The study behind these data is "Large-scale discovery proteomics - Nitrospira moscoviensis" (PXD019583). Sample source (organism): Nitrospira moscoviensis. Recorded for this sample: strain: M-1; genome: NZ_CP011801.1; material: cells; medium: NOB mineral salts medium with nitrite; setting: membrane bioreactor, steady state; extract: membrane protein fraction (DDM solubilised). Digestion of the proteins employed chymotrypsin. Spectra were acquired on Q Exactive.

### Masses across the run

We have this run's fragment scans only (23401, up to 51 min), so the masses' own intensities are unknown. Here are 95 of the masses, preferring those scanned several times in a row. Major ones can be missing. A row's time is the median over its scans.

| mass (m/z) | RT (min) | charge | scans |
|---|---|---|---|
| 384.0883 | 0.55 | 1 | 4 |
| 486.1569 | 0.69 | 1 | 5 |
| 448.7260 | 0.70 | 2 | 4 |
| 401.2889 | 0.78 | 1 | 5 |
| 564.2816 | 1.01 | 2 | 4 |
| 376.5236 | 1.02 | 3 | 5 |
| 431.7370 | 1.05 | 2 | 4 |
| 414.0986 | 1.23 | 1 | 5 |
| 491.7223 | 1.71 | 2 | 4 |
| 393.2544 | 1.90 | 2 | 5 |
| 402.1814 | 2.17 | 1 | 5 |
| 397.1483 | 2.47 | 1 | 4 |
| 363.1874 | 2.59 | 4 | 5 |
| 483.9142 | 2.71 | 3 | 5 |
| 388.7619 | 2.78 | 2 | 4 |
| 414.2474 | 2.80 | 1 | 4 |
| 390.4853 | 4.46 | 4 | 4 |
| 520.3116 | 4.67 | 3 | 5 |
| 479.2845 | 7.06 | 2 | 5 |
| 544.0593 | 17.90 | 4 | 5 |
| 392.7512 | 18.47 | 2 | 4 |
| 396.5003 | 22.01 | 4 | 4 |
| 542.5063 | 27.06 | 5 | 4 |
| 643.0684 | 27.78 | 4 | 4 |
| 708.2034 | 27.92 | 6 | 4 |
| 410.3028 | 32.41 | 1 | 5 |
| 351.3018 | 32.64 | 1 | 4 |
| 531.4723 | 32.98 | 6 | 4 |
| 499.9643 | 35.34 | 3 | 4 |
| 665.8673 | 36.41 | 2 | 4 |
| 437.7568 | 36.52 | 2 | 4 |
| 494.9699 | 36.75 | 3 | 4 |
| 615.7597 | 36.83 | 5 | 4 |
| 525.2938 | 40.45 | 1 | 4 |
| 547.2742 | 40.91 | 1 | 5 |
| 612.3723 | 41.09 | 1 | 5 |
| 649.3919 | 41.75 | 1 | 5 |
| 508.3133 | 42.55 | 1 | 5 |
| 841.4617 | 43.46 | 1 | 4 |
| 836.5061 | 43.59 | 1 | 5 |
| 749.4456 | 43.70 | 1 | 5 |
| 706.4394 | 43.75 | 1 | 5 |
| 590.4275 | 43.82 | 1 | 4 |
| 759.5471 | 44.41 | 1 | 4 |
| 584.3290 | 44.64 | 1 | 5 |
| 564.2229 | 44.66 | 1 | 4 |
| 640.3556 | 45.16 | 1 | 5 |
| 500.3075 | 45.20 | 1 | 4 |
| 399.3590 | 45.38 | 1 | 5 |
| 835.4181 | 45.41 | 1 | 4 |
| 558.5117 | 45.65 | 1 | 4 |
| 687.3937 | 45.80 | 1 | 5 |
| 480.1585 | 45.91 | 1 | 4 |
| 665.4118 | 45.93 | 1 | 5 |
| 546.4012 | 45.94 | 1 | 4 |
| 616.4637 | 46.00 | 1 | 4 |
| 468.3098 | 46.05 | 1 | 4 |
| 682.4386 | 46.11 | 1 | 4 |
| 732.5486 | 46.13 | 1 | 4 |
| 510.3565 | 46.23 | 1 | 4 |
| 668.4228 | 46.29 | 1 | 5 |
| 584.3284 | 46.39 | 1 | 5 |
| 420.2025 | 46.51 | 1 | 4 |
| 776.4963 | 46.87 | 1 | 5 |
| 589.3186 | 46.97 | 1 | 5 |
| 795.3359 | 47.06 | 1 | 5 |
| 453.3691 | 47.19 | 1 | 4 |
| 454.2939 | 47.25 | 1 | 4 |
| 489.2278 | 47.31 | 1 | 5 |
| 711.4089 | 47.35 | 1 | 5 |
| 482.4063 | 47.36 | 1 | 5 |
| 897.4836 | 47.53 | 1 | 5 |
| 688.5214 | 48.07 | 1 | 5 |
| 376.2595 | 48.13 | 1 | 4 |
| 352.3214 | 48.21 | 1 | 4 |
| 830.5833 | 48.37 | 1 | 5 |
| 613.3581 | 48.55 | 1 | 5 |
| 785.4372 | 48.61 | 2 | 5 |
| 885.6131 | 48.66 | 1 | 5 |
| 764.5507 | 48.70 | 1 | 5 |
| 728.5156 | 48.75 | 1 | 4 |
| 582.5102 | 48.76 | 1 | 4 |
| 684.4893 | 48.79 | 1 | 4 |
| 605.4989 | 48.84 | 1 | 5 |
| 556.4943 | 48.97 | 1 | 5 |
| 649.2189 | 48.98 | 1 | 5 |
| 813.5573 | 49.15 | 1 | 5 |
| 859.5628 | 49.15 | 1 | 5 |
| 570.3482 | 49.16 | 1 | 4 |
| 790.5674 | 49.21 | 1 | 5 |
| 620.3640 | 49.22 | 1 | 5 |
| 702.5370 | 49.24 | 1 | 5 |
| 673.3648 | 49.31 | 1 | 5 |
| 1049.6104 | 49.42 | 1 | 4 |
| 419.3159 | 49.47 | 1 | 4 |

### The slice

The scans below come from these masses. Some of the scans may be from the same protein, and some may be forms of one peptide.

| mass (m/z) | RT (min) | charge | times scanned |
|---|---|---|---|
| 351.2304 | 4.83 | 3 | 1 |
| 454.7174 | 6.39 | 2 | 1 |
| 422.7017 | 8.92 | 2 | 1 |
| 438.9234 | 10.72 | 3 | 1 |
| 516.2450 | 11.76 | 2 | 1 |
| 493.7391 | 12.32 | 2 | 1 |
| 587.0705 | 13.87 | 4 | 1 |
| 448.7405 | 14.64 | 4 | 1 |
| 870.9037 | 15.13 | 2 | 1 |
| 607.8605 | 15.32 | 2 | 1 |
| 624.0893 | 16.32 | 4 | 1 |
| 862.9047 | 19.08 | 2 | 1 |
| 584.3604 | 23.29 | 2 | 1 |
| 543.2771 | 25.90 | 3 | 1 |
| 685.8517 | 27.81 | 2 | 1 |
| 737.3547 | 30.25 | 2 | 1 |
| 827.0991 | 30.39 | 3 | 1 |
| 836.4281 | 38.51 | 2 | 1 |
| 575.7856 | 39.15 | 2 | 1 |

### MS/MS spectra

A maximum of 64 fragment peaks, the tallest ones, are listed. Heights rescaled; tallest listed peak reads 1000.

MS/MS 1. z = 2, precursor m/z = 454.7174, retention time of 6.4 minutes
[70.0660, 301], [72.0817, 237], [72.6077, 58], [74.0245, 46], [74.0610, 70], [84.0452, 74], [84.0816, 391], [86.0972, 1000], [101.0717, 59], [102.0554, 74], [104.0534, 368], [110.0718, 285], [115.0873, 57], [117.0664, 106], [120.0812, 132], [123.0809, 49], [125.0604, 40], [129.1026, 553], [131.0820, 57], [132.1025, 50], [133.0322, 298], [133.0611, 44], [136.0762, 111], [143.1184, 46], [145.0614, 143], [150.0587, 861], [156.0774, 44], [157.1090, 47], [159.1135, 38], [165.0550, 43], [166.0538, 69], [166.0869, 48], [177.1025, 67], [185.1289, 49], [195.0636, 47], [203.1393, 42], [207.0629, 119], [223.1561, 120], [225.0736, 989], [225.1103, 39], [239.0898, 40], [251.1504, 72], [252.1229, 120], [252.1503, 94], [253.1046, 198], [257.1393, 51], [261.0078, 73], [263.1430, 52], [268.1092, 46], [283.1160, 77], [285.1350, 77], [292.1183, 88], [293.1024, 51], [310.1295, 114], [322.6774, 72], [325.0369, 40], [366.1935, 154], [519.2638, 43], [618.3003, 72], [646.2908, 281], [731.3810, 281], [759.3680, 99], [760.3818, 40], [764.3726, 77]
Best candidate: SGGGRSSGLM [low]
From: Vitamin B12-dependent ribonucleotide reductase (nrdJ, A0A0K2GCN6), if the peptide is right
Ions assigned:
- L/I immonium, 86.10
- y1, 150.06
- M immonium, 104.05
- b8, 646.29
- b2, 145.06
- a2, 117.07
- y8, 764.37
- a8, 618.30
- y2, 263.14

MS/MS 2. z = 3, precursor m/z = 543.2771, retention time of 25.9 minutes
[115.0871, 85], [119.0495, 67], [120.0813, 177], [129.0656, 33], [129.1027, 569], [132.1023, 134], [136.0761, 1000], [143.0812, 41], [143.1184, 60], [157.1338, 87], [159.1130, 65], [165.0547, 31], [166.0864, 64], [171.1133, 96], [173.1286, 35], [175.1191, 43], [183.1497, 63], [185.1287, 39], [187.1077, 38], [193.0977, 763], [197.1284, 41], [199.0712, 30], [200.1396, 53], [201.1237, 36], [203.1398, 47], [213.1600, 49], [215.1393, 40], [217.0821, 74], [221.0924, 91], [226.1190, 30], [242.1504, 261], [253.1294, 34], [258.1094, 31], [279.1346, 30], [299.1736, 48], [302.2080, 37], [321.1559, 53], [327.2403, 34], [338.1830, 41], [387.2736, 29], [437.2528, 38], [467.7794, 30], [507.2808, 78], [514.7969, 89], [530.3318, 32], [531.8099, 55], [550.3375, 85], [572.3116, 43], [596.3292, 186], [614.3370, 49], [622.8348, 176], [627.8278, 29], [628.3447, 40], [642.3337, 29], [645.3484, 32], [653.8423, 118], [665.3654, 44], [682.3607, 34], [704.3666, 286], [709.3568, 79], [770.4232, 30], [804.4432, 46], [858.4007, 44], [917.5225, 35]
Best candidate: GYTDEQIRDIVRY [high]
From: Vitamin B12-dependent ribonucleotide reductase (nrdJ, A0A0K2GCN6)
Ions assigned:
- Y immonium, 136.08
- a2, 193.10
- y11^2, 704.37
- int. QI, 242.15
- y9^2, 596.33
- y10^2, 653.84
- b2, 221.09
- y4, 550.34
- int. TD, 217.08
- y8^2, 531.81
- y2-NH3, 321.16
- int. IV, 213.16
- y6-NH3, 804.44
- y5, 665.37
- y2, 338.18
- y3, 437.25
- y7-NH3, 917.52
- int. EQ, 258.11
- y7^2, 467.78
- int. TD-H2O, 199.07

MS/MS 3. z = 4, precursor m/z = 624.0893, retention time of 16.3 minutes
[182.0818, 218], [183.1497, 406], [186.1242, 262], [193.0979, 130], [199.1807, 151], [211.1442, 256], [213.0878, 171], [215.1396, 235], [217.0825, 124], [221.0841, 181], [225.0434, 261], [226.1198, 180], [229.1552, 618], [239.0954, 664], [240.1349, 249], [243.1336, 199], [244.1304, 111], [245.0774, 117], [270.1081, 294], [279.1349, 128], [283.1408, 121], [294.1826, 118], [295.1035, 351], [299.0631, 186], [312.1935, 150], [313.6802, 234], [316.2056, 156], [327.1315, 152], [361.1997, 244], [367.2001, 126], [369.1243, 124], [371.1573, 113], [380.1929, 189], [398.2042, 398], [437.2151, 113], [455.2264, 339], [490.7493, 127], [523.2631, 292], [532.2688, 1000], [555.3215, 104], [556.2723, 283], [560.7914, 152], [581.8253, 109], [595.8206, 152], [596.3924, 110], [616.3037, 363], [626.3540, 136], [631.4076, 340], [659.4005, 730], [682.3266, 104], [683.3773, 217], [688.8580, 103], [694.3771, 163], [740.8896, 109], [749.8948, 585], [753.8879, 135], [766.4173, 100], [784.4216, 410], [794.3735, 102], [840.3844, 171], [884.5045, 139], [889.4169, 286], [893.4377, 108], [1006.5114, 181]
Best candidate: FRKAGVPQKDAN(deam)GQPLTGPDGKPL at M+1 [fairly high]
From: Vitamin B12-dependent ribonucleotide reductase (nrdJ, A0A0K2GCN6)
Ions assigned:
- b6, 659.40
- y2, 229.16
- b14^2, 749.89
- y8, 784.42
- int. PDGK, 398.20
- a6, 631.41
- int. GPD, 270.11
- y2-H2O, 211.14
- y6^2, 313.68
- y7, 683.38
- int. GPDG, 327.13
- int. PLT, 312.19
- b8, 884.50
- y6, 626.35
- int. GQP, 283.14
- int. PLT-H2O, 294.18
- int. TGPD, 371.16
- b14-H2O^2, 740.89
- b10-H2O^2, 555.32
- y8-H2O, 766.42

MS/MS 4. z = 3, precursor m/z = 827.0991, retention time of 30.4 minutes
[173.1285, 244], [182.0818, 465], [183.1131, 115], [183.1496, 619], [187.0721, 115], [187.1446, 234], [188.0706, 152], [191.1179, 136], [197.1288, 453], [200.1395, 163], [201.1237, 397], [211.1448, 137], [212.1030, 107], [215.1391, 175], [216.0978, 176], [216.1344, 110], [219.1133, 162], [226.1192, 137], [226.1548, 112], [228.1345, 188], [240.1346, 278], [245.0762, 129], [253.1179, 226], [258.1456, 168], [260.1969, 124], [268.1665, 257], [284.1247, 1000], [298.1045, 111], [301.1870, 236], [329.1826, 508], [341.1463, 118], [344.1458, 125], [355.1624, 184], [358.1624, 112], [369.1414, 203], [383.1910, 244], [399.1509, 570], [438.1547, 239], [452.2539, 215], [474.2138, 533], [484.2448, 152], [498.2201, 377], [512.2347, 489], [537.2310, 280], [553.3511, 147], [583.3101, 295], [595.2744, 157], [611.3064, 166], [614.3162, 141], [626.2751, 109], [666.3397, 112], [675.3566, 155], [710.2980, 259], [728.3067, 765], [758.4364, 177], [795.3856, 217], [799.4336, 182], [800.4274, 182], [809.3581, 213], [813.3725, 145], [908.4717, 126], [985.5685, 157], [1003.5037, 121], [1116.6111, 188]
Best candidate: ISGAISKTINMPADATLEDVKAAY [high]
From: Vitamin B12-dependent ribonucleotide reductase (nrdJ, A0A0K2GCN6)
Ions assigned:
- int. PAD, 284.12
- b4, 329.18
- y1, 182.08
- b2, 201.12
- b3-H2O, 240.13
- a2, 173.13
- a4, 301.19
- y2, 253.12
- y7, 795.39
- y4, 452.25
- b11, 1116.61
- int. PADA, 355.16
- b8, 758.44
- int. SGA, 216.10
- b3, 258.15
- b10, 985.57
- y8, 908.47
- int. EDV, 344.15
- b2-H2O, 183.11
- int. LED, 358.16
- y6, 666.34

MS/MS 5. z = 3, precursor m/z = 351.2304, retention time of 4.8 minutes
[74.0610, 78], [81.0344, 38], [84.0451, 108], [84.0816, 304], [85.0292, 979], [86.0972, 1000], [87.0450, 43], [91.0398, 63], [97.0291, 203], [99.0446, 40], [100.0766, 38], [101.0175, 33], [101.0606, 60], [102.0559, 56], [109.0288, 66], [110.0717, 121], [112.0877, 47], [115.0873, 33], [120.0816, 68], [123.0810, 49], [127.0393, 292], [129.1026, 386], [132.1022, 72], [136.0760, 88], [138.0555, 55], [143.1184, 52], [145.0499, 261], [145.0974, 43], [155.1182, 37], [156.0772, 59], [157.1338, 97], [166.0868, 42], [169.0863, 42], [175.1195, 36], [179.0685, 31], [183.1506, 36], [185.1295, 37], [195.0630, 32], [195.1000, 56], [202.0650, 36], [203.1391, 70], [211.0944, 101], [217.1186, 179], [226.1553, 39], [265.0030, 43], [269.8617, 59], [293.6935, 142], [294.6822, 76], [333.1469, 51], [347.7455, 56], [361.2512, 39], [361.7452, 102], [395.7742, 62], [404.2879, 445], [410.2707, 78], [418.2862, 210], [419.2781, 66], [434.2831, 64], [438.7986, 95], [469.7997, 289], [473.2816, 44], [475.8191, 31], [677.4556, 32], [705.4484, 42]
Best candidate: LAKRRPLPT [high]
From: Vitamin B12-dependent ribonucleotide reductase (nrdJ, A0A0K2GCN6)
Ions assigned:
- L/I immonium, 86.10
- K-NH3 immonium, 84.08
- y8^2, 469.80
- b7^2, 418.29
- y2, 217.12
- b6^2, 361.75
- a2, 157.13
- T immonium, 74.06
- y7^2, 434.28
- y1-H2O, 102.06
- R-NH3 immonium, 112.09
- b6-NH3, 705.45
- b2, 185.13

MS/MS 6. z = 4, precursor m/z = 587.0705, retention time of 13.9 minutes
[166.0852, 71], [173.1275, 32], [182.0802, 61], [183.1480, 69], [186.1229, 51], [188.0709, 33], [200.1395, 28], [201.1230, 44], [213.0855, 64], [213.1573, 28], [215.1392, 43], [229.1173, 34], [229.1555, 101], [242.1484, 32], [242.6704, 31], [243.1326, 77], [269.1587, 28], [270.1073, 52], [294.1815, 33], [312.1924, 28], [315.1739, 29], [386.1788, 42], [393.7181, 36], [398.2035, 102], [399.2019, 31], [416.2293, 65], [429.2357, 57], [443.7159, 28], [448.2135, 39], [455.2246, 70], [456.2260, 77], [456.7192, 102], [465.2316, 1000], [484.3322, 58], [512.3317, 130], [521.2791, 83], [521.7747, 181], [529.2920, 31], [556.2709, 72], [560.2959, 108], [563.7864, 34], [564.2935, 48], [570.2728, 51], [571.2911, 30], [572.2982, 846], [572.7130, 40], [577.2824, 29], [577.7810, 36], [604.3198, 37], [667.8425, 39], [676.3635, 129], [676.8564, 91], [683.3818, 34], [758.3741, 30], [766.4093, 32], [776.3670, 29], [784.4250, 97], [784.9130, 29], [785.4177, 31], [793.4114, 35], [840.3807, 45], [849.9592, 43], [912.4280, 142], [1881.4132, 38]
Best candidate: RKAGVPQKDAN(deam)GQPLTGPDGKPL [medium]
From: Vitamin B12-dependent ribonucleotide reductase (nrdJ, A0A0K2GCN6), if the peptide is right
Ions assigned:
- b5, 512.33
- b13^2, 676.36
- y2, 229.16
- y8, 784.43
- b15^3, 521.28
- b13-NH3^2, 667.84
- y7, 683.38
- y8-H2O, 766.41
- y5, 529.29

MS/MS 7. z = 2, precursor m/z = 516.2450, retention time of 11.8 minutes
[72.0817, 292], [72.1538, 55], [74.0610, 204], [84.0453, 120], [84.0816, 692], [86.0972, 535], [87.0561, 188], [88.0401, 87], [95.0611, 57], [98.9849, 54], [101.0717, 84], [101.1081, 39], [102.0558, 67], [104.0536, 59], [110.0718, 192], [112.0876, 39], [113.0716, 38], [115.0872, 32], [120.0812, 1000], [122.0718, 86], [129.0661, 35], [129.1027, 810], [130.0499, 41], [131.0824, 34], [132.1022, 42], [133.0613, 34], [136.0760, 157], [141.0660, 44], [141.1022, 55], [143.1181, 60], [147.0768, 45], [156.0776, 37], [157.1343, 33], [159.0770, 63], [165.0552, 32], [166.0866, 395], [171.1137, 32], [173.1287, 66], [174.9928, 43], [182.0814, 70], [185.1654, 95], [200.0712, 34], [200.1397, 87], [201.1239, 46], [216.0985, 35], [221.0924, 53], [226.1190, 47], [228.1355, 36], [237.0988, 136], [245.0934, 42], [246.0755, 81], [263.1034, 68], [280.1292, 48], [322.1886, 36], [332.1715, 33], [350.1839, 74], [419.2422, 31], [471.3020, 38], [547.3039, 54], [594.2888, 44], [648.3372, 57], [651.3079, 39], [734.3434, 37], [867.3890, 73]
Best candidate: KYGSGTGTNF [fairly high]
From: Vitamin B12-dependent ribonucleotide reductase (nrdJ, A0A0K2GCN6)
Ions assigned:
- F immonium, 120.08
- K-NH3 immonium, 84.08
- y1, 166.09
- T immonium, 74.06
- N immonium, 87.06
- Y immonium, 136.08
- y2-NH3, 263.10
- y2, 280.13
- b6, 594.29
- a1, 101.11
- b7, 651.31
- b8-H2O, 734.34
- int. GTG, 216.10

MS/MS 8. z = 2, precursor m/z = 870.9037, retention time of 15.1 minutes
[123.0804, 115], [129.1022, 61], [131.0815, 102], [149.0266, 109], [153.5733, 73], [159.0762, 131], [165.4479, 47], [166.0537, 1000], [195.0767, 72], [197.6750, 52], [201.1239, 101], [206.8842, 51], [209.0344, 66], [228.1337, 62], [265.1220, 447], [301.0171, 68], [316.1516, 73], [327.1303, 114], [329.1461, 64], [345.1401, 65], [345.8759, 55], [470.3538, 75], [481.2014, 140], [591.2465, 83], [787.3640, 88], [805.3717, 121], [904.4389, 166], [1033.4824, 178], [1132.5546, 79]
Best candidate: SASTDSGKAVEVQTDVM(ox) [high]
From: Vitamin B12-dependent ribonucleotide reductase (nrdJ, A0A0K2GCN6)
Ions assigned:
- y1, 166.05
- y2, 265.12
- b11, 1033.48
- b10, 904.44
- y4, 481.20
- b2, 159.08
- b9, 805.37
- int. QTD-H2O, 327.13
- a2, 131.08
- y2-CH4SO, 201.12
- b9-H2O, 787.36
- y5-H2O, 591.25
- b12, 1132.55
- y3-CH4SO, 316.15
- int. QTD, 345.14
- b4-H2O, 329.15
- int. VQ, 228.13

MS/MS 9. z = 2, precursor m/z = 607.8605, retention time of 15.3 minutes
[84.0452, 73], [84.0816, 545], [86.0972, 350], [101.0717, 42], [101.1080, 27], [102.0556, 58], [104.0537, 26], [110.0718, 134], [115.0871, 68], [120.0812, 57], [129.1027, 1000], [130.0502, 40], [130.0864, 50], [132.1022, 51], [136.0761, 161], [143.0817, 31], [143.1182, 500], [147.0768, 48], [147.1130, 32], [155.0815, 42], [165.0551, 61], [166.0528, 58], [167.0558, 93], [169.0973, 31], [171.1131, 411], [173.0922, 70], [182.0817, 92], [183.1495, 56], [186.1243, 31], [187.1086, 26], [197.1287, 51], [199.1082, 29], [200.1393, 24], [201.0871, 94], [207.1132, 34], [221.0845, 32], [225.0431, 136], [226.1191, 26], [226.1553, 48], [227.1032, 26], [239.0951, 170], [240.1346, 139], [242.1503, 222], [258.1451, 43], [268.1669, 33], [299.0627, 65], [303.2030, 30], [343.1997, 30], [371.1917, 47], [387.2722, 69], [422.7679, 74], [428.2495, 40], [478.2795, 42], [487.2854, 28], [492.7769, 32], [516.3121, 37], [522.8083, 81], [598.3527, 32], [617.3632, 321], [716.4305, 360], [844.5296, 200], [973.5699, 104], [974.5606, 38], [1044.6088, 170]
Best candidate: AVAEKVTERVL [high]
From: Vitamin B12-dependent ribonucleotide reductase (nrdJ, A0A0K2GCN6)
Ions assigned:
- K-NH3 immonium, 84.08
- a2, 143.12
- b2, 171.11
- y6, 716.43
- L/I immonium, 86.10
- y5, 617.36
- b3, 242.15
- y7, 844.53
- y9, 1044.61
- int. EK-H2O, 240.13
- y8, 973.57
- int. AE, 201.09
- y9^2, 522.81
- y7^2, 422.77
- E-H2O immonium, 84.05
- int. AE-CO, 173.09
- y3, 387.27
- E immonium, 102.06
- y1, 132.10
- b4, 371.19
- int. EK, 258.15
- y8-H2O^2, 478.28
- int. VAEK, 428.25
- y4, 516.31
- b9^2, 492.78
- b6, 598.35
- a4, 343.20
- y8^2, 487.29
- K immonium, 101.11

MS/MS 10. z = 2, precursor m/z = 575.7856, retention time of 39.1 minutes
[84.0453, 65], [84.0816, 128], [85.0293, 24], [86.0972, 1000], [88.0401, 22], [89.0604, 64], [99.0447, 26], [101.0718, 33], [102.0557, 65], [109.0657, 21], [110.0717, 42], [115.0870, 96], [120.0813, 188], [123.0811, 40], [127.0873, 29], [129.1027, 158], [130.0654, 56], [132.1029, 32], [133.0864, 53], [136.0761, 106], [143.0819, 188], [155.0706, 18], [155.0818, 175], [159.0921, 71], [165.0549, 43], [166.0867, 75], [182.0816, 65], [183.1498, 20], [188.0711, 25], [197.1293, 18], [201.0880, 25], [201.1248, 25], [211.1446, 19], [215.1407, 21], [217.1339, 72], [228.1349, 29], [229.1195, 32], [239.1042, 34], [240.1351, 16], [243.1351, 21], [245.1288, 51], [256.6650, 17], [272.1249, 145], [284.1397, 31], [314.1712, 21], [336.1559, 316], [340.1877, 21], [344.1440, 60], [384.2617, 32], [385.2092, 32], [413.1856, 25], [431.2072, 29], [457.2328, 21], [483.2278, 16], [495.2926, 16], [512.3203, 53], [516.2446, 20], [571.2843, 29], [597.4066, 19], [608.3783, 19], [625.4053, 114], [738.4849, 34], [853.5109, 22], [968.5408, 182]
Best candidate: AAELWPFPGY [high]
From: Vitamin B12-dependent ribonucleotide reductase (nrdJ, A0A0K2GCN6)
Ions assigned:
- L/I immonium, 86.10
- y3, 336.16
- F immonium, 120.08
- b2, 143.08
- int. PG, 155.08
- b3, 272.12
- Y immonium, 136.08
- a2, 115.09
- int. PF-CO, 217.13
- W immonium, 159.09
- y1, 182.08
- E immonium, 102.06
- E-H2O immonium, 84.05
- int. PF, 245.13
- y2, 239.10
- b4, 385.21
- int. WP, 284.14
- int. WPF, 431.21
- int. PG-CO, 127.09
- b5, 571.28
- int. AE, 201.09
- int. EL, 243.14
- int. EL-CO, 215.14
- int. AEL, 314.17
- y4, 483.23

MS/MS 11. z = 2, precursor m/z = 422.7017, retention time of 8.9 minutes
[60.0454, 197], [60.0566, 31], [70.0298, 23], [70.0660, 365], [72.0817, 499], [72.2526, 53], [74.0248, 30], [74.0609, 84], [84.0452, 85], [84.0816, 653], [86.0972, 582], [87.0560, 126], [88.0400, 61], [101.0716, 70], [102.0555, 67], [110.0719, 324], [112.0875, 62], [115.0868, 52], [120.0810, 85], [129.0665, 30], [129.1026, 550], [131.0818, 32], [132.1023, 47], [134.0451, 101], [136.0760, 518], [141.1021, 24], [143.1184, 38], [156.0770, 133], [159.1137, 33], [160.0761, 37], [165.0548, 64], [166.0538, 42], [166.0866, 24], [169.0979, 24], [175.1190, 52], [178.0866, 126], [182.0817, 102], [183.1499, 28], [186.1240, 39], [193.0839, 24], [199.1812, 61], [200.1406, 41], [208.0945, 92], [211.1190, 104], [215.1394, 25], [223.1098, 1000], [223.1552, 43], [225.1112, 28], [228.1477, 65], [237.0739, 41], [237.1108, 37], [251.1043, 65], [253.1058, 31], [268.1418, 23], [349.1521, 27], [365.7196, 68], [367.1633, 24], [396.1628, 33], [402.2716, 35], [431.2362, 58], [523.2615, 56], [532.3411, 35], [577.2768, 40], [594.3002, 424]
Best candidate: SYARQGY [fairly high]
From: Vitamin B12-dependent ribonucleotide reductase (nrdJ, A0A0K2GCN6)
Ions assigned:
- a2, 223.11
- Y immonium, 136.08
- y5, 594.30
- a1, 60.05
- y1, 182.08
- Q-NH3 immonium, 84.05
- Q immonium, 101.07
- b2, 251.10
- R-NH3 immonium, 112.09
- y4, 523.26
- y5-NH3, 577.28
- y3-H2O, 349.15
- y3, 367.16

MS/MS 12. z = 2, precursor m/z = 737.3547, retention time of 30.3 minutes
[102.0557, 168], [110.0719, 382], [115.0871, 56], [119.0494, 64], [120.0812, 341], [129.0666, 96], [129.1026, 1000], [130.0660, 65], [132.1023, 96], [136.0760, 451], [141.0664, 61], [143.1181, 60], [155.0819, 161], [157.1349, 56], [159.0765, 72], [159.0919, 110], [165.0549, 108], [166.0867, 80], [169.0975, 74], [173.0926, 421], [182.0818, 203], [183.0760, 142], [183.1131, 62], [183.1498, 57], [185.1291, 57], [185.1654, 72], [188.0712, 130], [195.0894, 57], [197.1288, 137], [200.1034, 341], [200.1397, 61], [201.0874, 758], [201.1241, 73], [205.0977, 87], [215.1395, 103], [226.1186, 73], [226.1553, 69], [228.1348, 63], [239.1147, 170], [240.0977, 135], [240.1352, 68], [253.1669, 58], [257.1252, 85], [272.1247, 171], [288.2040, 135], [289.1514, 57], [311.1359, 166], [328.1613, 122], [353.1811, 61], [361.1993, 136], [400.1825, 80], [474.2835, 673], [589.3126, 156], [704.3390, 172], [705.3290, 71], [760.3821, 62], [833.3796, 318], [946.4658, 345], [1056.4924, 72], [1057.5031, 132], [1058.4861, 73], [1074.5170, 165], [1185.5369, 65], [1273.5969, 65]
Best candidate: AEAQQLEDDLRW [high]
From: Corrinoid adenosyltransferase (yvqK, A0A0K2GBC6)
Ions assigned:
- b2, 201.09
- y3, 474.28
- a2, 173.09
- y7, 946.47
- y6, 833.38
- y5, 704.34
- b3, 272.12
- E immonium, 102.06
- y8, 1074.52
- y4, 589.31
- b2-H2O, 183.08
- y2, 361.20
- y8-NH3, 1057.50
- int. AQQ, 328.16
- W immonium, 159.09
- y1, 205.10
- b4, 400.18

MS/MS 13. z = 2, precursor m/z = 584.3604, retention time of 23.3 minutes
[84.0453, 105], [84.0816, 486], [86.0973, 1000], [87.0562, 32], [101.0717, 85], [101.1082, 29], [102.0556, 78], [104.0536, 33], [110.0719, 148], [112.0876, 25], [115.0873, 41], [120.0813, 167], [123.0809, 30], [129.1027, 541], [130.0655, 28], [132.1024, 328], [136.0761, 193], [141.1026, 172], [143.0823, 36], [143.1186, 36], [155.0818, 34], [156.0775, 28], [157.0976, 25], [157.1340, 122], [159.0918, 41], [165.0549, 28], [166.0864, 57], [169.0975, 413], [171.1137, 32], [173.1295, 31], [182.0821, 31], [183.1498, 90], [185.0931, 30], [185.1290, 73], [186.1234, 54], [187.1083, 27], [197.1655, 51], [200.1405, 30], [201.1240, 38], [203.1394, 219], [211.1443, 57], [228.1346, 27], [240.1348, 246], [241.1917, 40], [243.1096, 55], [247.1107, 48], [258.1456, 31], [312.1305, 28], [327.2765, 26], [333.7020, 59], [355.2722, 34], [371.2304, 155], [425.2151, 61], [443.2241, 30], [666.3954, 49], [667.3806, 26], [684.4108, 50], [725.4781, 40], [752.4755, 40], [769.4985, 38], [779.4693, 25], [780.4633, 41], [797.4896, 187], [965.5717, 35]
Best candidate: KIINQSLPAAL [high]
From: Vitamin B12-dependent ribonucleotide reductase (nrdJ, A0A0K2GCN6)
Ions assigned:
- L/I immonium, 86.10
- K-NH3 immonium, 84.08
- y1, 132.10
- int. PAA, 240.13
- y2, 203.14
- b7, 797.49
- y4, 371.23
- Q-NH3 immonium, 84.05
- Q immonium, 101.07
- y2-H2O, 185.13
- b6-H2O^2, 333.70
- b6, 684.41
- b6-H2O, 666.40
- b7-NH3, 780.46
- a7, 769.50
- b9, 965.57
- b3, 355.27
- N immonium, 87.06
- int. INQS, 443.22
- a1, 101.11
- a3, 327.28
- b6-NH3, 667.38

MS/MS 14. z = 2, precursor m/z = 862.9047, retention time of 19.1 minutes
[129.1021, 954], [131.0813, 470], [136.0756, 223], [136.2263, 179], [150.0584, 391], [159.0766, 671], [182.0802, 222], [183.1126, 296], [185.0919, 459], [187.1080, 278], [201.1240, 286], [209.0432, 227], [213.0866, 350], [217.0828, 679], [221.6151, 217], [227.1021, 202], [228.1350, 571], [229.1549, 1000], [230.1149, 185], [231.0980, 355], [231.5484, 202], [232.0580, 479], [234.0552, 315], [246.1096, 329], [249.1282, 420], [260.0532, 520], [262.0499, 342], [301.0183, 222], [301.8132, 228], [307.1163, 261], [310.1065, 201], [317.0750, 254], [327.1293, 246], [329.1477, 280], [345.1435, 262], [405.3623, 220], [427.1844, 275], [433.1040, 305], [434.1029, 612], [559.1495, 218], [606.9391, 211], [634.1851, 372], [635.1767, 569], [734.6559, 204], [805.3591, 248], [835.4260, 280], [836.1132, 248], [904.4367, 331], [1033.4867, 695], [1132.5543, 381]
Against scan 8, this peptide measures about 16.00 Da lighter. The peaks in common include scan 8's b2, b9, b10, b11 and b12. Moved by the same mass: that scan's y1 to 150.06, y2 to 249.13.
Best candidate: SASTDSGKAVEVQTDVM [high]
From: Vitamin B12-dependent ribonucleotide reductase (nrdJ, A0A0K2GCN6)
Ions assigned:
- b11, 1033.49
- b2, 159.08
- a2, 131.08
- y2, 249.13
- y1, 150.06
- b12, 1132.55
- b10, 904.44
- b3, 246.11
- b4-H2O, 329.15
- int. QTD, 345.14
- b9, 805.36
- int. QTD-H2O, 327.13

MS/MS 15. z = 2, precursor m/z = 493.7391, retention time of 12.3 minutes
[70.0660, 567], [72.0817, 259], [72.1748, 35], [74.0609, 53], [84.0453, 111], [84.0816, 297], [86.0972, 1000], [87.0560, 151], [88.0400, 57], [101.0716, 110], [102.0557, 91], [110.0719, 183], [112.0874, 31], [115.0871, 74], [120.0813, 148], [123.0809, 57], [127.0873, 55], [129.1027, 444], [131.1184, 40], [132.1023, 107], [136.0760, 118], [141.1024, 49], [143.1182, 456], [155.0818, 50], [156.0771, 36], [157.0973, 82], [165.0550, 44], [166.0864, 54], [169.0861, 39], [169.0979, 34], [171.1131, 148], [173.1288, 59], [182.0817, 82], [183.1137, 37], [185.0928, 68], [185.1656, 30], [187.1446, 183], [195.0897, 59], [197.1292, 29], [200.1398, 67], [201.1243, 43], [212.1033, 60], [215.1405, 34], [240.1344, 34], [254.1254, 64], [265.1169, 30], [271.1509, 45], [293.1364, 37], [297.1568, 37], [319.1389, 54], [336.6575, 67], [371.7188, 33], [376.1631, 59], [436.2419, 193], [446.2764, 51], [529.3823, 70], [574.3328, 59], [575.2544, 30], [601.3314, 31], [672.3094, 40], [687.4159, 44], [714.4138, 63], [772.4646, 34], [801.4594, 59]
Best candidate: GLSGPAQGHY [high]
From: Vitamin B12-dependent ribonucleotide reductase (nrdJ, A0A0K2GCN6)
Ions assigned:
- L/I immonium, 86.10
- P immonium, 70.07
- a2, 143.12
- H immonium, 110.07
- b2, 171.11
- Y immonium, 136.08
- Q-NH3 immonium, 84.05
- Q immonium, 101.07
- y1, 182.08
- y6^2, 336.66
- y3, 376.16
- int. LS-CO, 173.13
- int. GP-CO, 127.09
- y2, 319.14
- int. GP, 155.08
- int. PA-CO, 141.10
- int. LS, 201.12
- y6, 672.31
- int. LS-H2O, 183.11
- b4-H2O, 297.16
- int. PA, 169.10
- b3-H2O, 240.13
- y5, 575.25

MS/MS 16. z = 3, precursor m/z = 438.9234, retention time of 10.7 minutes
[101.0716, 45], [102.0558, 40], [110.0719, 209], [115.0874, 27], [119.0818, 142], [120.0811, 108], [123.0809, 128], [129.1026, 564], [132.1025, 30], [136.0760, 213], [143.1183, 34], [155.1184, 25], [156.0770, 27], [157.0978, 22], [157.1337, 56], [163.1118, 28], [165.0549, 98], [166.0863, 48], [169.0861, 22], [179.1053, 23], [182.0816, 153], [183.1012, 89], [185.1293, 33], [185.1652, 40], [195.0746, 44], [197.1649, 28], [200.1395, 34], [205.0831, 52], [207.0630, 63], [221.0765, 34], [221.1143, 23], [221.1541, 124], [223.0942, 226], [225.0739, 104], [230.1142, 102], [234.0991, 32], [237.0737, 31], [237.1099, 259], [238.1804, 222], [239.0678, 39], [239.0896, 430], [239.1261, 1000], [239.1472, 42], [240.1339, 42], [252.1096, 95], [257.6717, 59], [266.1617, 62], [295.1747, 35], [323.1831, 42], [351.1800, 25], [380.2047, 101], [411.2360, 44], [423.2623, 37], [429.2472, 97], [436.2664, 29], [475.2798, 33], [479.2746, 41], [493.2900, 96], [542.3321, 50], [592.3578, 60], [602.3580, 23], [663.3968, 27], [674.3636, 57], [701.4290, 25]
Best candidate: TQKAIVGGHKLY [high]
From: Vitamin B12-dependent ribonucleotide reductase (nrdJ, A0A0K2GCN6)
Ions assigned:
- Y immonium, 136.08
- H immonium, 110.07
- y1, 182.08
- b2, 230.11
- b4, 429.25
- y6, 674.36
- b5, 542.33
- Q immonium, 101.07
- b4-H2O, 411.24
- y3, 423.26

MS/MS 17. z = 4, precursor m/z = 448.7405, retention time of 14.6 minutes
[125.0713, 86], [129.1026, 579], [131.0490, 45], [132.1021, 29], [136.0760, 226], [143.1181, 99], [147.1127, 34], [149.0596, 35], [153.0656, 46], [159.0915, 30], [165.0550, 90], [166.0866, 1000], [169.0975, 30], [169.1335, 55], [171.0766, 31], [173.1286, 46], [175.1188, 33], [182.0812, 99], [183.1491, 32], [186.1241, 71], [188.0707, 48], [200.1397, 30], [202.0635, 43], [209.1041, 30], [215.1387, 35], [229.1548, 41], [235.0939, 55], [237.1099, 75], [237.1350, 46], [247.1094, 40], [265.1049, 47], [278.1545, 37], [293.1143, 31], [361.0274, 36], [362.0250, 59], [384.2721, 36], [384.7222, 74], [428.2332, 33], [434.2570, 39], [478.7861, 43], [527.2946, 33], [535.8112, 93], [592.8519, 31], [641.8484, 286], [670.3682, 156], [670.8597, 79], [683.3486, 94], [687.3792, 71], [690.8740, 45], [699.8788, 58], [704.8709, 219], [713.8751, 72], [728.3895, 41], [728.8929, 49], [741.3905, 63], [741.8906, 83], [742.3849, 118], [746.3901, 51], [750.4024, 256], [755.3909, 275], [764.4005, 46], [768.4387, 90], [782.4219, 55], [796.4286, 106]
Best candidate: VKRSSEIRNPDGSTVF [high]
From: Vitamin B12-dependent ribonucleotide reductase (nrdJ, A0A0K2GCN6)
Ions assigned:
- y1, 166.09
- b11^2, 641.85
- b14-H2O^2, 755.39
- b13-H2O^2, 704.87
- b9^2, 535.81
- b13^2, 713.88
- b6, 687.38
- b14^2, 764.40
- b8^2, 478.79
- b3, 384.27
- b9-NH3^2, 527.29
- b11^3, 428.23

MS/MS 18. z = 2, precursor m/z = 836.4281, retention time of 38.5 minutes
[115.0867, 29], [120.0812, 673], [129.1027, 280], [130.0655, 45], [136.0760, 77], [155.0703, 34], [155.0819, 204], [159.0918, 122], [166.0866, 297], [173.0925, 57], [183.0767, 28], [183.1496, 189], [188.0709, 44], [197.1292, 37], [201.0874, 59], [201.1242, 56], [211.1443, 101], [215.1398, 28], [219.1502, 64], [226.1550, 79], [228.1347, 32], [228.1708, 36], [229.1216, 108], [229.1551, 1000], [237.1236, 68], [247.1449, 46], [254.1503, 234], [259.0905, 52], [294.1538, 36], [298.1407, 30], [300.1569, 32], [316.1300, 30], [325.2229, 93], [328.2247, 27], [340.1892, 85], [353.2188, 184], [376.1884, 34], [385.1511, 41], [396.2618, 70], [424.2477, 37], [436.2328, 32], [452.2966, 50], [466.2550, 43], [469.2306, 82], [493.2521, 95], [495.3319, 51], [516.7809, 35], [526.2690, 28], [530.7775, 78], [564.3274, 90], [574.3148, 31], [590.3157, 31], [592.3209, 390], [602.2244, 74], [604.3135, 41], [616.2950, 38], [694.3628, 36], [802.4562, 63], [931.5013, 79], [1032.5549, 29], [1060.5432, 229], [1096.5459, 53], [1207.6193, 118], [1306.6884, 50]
Best candidate: GLQHGVPLEEFVEAF [high]
From: Vitamin B12-dependent ribonucleotide reductase (nrdJ, A0A0K2GCN6)
Ions assigned:
- F immonium, 120.08
- b6, 592.32
- y1, 166.09
- int. GVP, 254.15
- b10, 1060.54
- b11, 1207.62
- b5, 493.25
- a6, 564.33
- int. PLE, 340.19
- int. PLEE, 469.23
- b9, 931.50
- b10^2, 530.78
- y2, 237.12
- b8, 802.46
- b12, 1306.69
- b9^2, 466.26
- b11^2, 604.31
- int. PLEEF, 616.30
- int. EFV, 376.19
- int. VEA, 300.16
- b4, 436.23
- b6-H2O, 574.31
- a10, 1032.55

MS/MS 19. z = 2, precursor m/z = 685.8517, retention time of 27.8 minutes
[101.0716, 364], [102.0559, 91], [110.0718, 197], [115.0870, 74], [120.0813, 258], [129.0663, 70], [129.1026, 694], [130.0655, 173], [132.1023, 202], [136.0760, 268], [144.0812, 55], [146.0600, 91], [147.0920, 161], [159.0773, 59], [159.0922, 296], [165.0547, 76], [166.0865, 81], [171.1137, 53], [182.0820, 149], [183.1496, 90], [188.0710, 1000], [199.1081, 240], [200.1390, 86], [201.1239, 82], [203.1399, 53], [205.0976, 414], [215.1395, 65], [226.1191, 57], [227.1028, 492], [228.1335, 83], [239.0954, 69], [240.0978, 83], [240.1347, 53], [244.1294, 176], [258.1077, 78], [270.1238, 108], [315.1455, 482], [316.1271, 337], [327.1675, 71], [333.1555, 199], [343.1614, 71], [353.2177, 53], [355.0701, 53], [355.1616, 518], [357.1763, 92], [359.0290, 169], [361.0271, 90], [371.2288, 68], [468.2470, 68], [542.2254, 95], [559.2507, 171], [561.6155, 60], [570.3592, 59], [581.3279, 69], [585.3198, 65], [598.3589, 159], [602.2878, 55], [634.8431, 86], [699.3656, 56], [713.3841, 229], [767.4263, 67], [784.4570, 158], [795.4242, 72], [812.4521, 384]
Best candidate: KLENIDVPEQW [high]
From: Vitamin B12-dependent ribonucleotide reductase (nrdJ, A0A0K2GCN6)
Ions assigned:
- int. PEQ, 355.16
- y2-H2O, 315.15
- y1, 205.10
- b7, 812.45
- Q immonium, 101.07
- y2-NH3, 316.13
- W immonium, 159.09
- b6, 713.38
- y2, 333.16
- y4, 559.25
- b5, 598.36
- a7, 784.46
- y4-NH3, 542.23
- int. LEN, 357.18
- E immonium, 102.06
- b7-NH3, 795.42
- int. NID, 343.16
- b5-NH3, 581.33
- b3, 371.23
- b4-NH3, 468.25
- a5, 570.36
- b3-H2O, 353.22

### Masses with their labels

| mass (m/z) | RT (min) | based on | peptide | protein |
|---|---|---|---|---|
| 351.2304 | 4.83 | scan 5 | LAKRRPLPT | nrdJ |
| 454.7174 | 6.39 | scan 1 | SGGGRSSGLM (uncertain) | nrdJ, if the peptide is right |
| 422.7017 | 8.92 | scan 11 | SYARQGY | nrdJ |
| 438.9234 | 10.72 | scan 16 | TQKAIVGGHKLY | nrdJ |
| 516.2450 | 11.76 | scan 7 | KYGSGTGTNF | nrdJ |
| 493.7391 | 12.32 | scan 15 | GLSGPAQGHY | nrdJ |
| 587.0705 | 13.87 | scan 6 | RKAGVPQKDAN(deam)GQPLTGPDGKPL (uncertain) | nrdJ, if the peptide is right |
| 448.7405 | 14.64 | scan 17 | VKRSSEIRNPDGSTVF | nrdJ |
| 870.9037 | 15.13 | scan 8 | SASTDSGKAVEVQTDVM(ox) | nrdJ |
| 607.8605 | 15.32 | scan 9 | AVAEKVTERVL | nrdJ |
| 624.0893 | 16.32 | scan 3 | FRKAGVPQKDAN(deam)GQPLTGPDGKPL at M+1 | nrdJ |
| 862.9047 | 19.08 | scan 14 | SASTDSGKAVEVQTDVM | nrdJ |
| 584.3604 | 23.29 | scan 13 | KIINQSLPAAL | nrdJ |
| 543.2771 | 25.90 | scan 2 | GYTDEQIRDIVRY | nrdJ |
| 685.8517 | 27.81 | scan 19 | KLENIDVPEQW | nrdJ |
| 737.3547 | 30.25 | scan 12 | AEAQQLEDDLRW | yvqK |
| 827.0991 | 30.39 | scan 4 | ISGAISKTINMPADATLEDVKAAY | nrdJ |
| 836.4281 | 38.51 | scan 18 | GLQHGVPLEEFVEAF | nrdJ |
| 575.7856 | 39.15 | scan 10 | AAELWPFPGY | nrdJ |

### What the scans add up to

- Scans 2, 3, 4, 5, 7, 8, 9, 10, 11, 13, 14, 15, 16, 17, 18 and 19: 15 peptides of Vitamin B12-dependent ribonucleotide reductase (nrdJ, A0A0K2GCN6). These scans cover residues 21-47, 60-83, 150-159, 210-219, 352-358, 576-585, 694-704, 708-720, 861-884, 909-936, 940-948, 954-965 and 1004-1018 of its 1176 residues. Scans 1 and 6 may belong here too.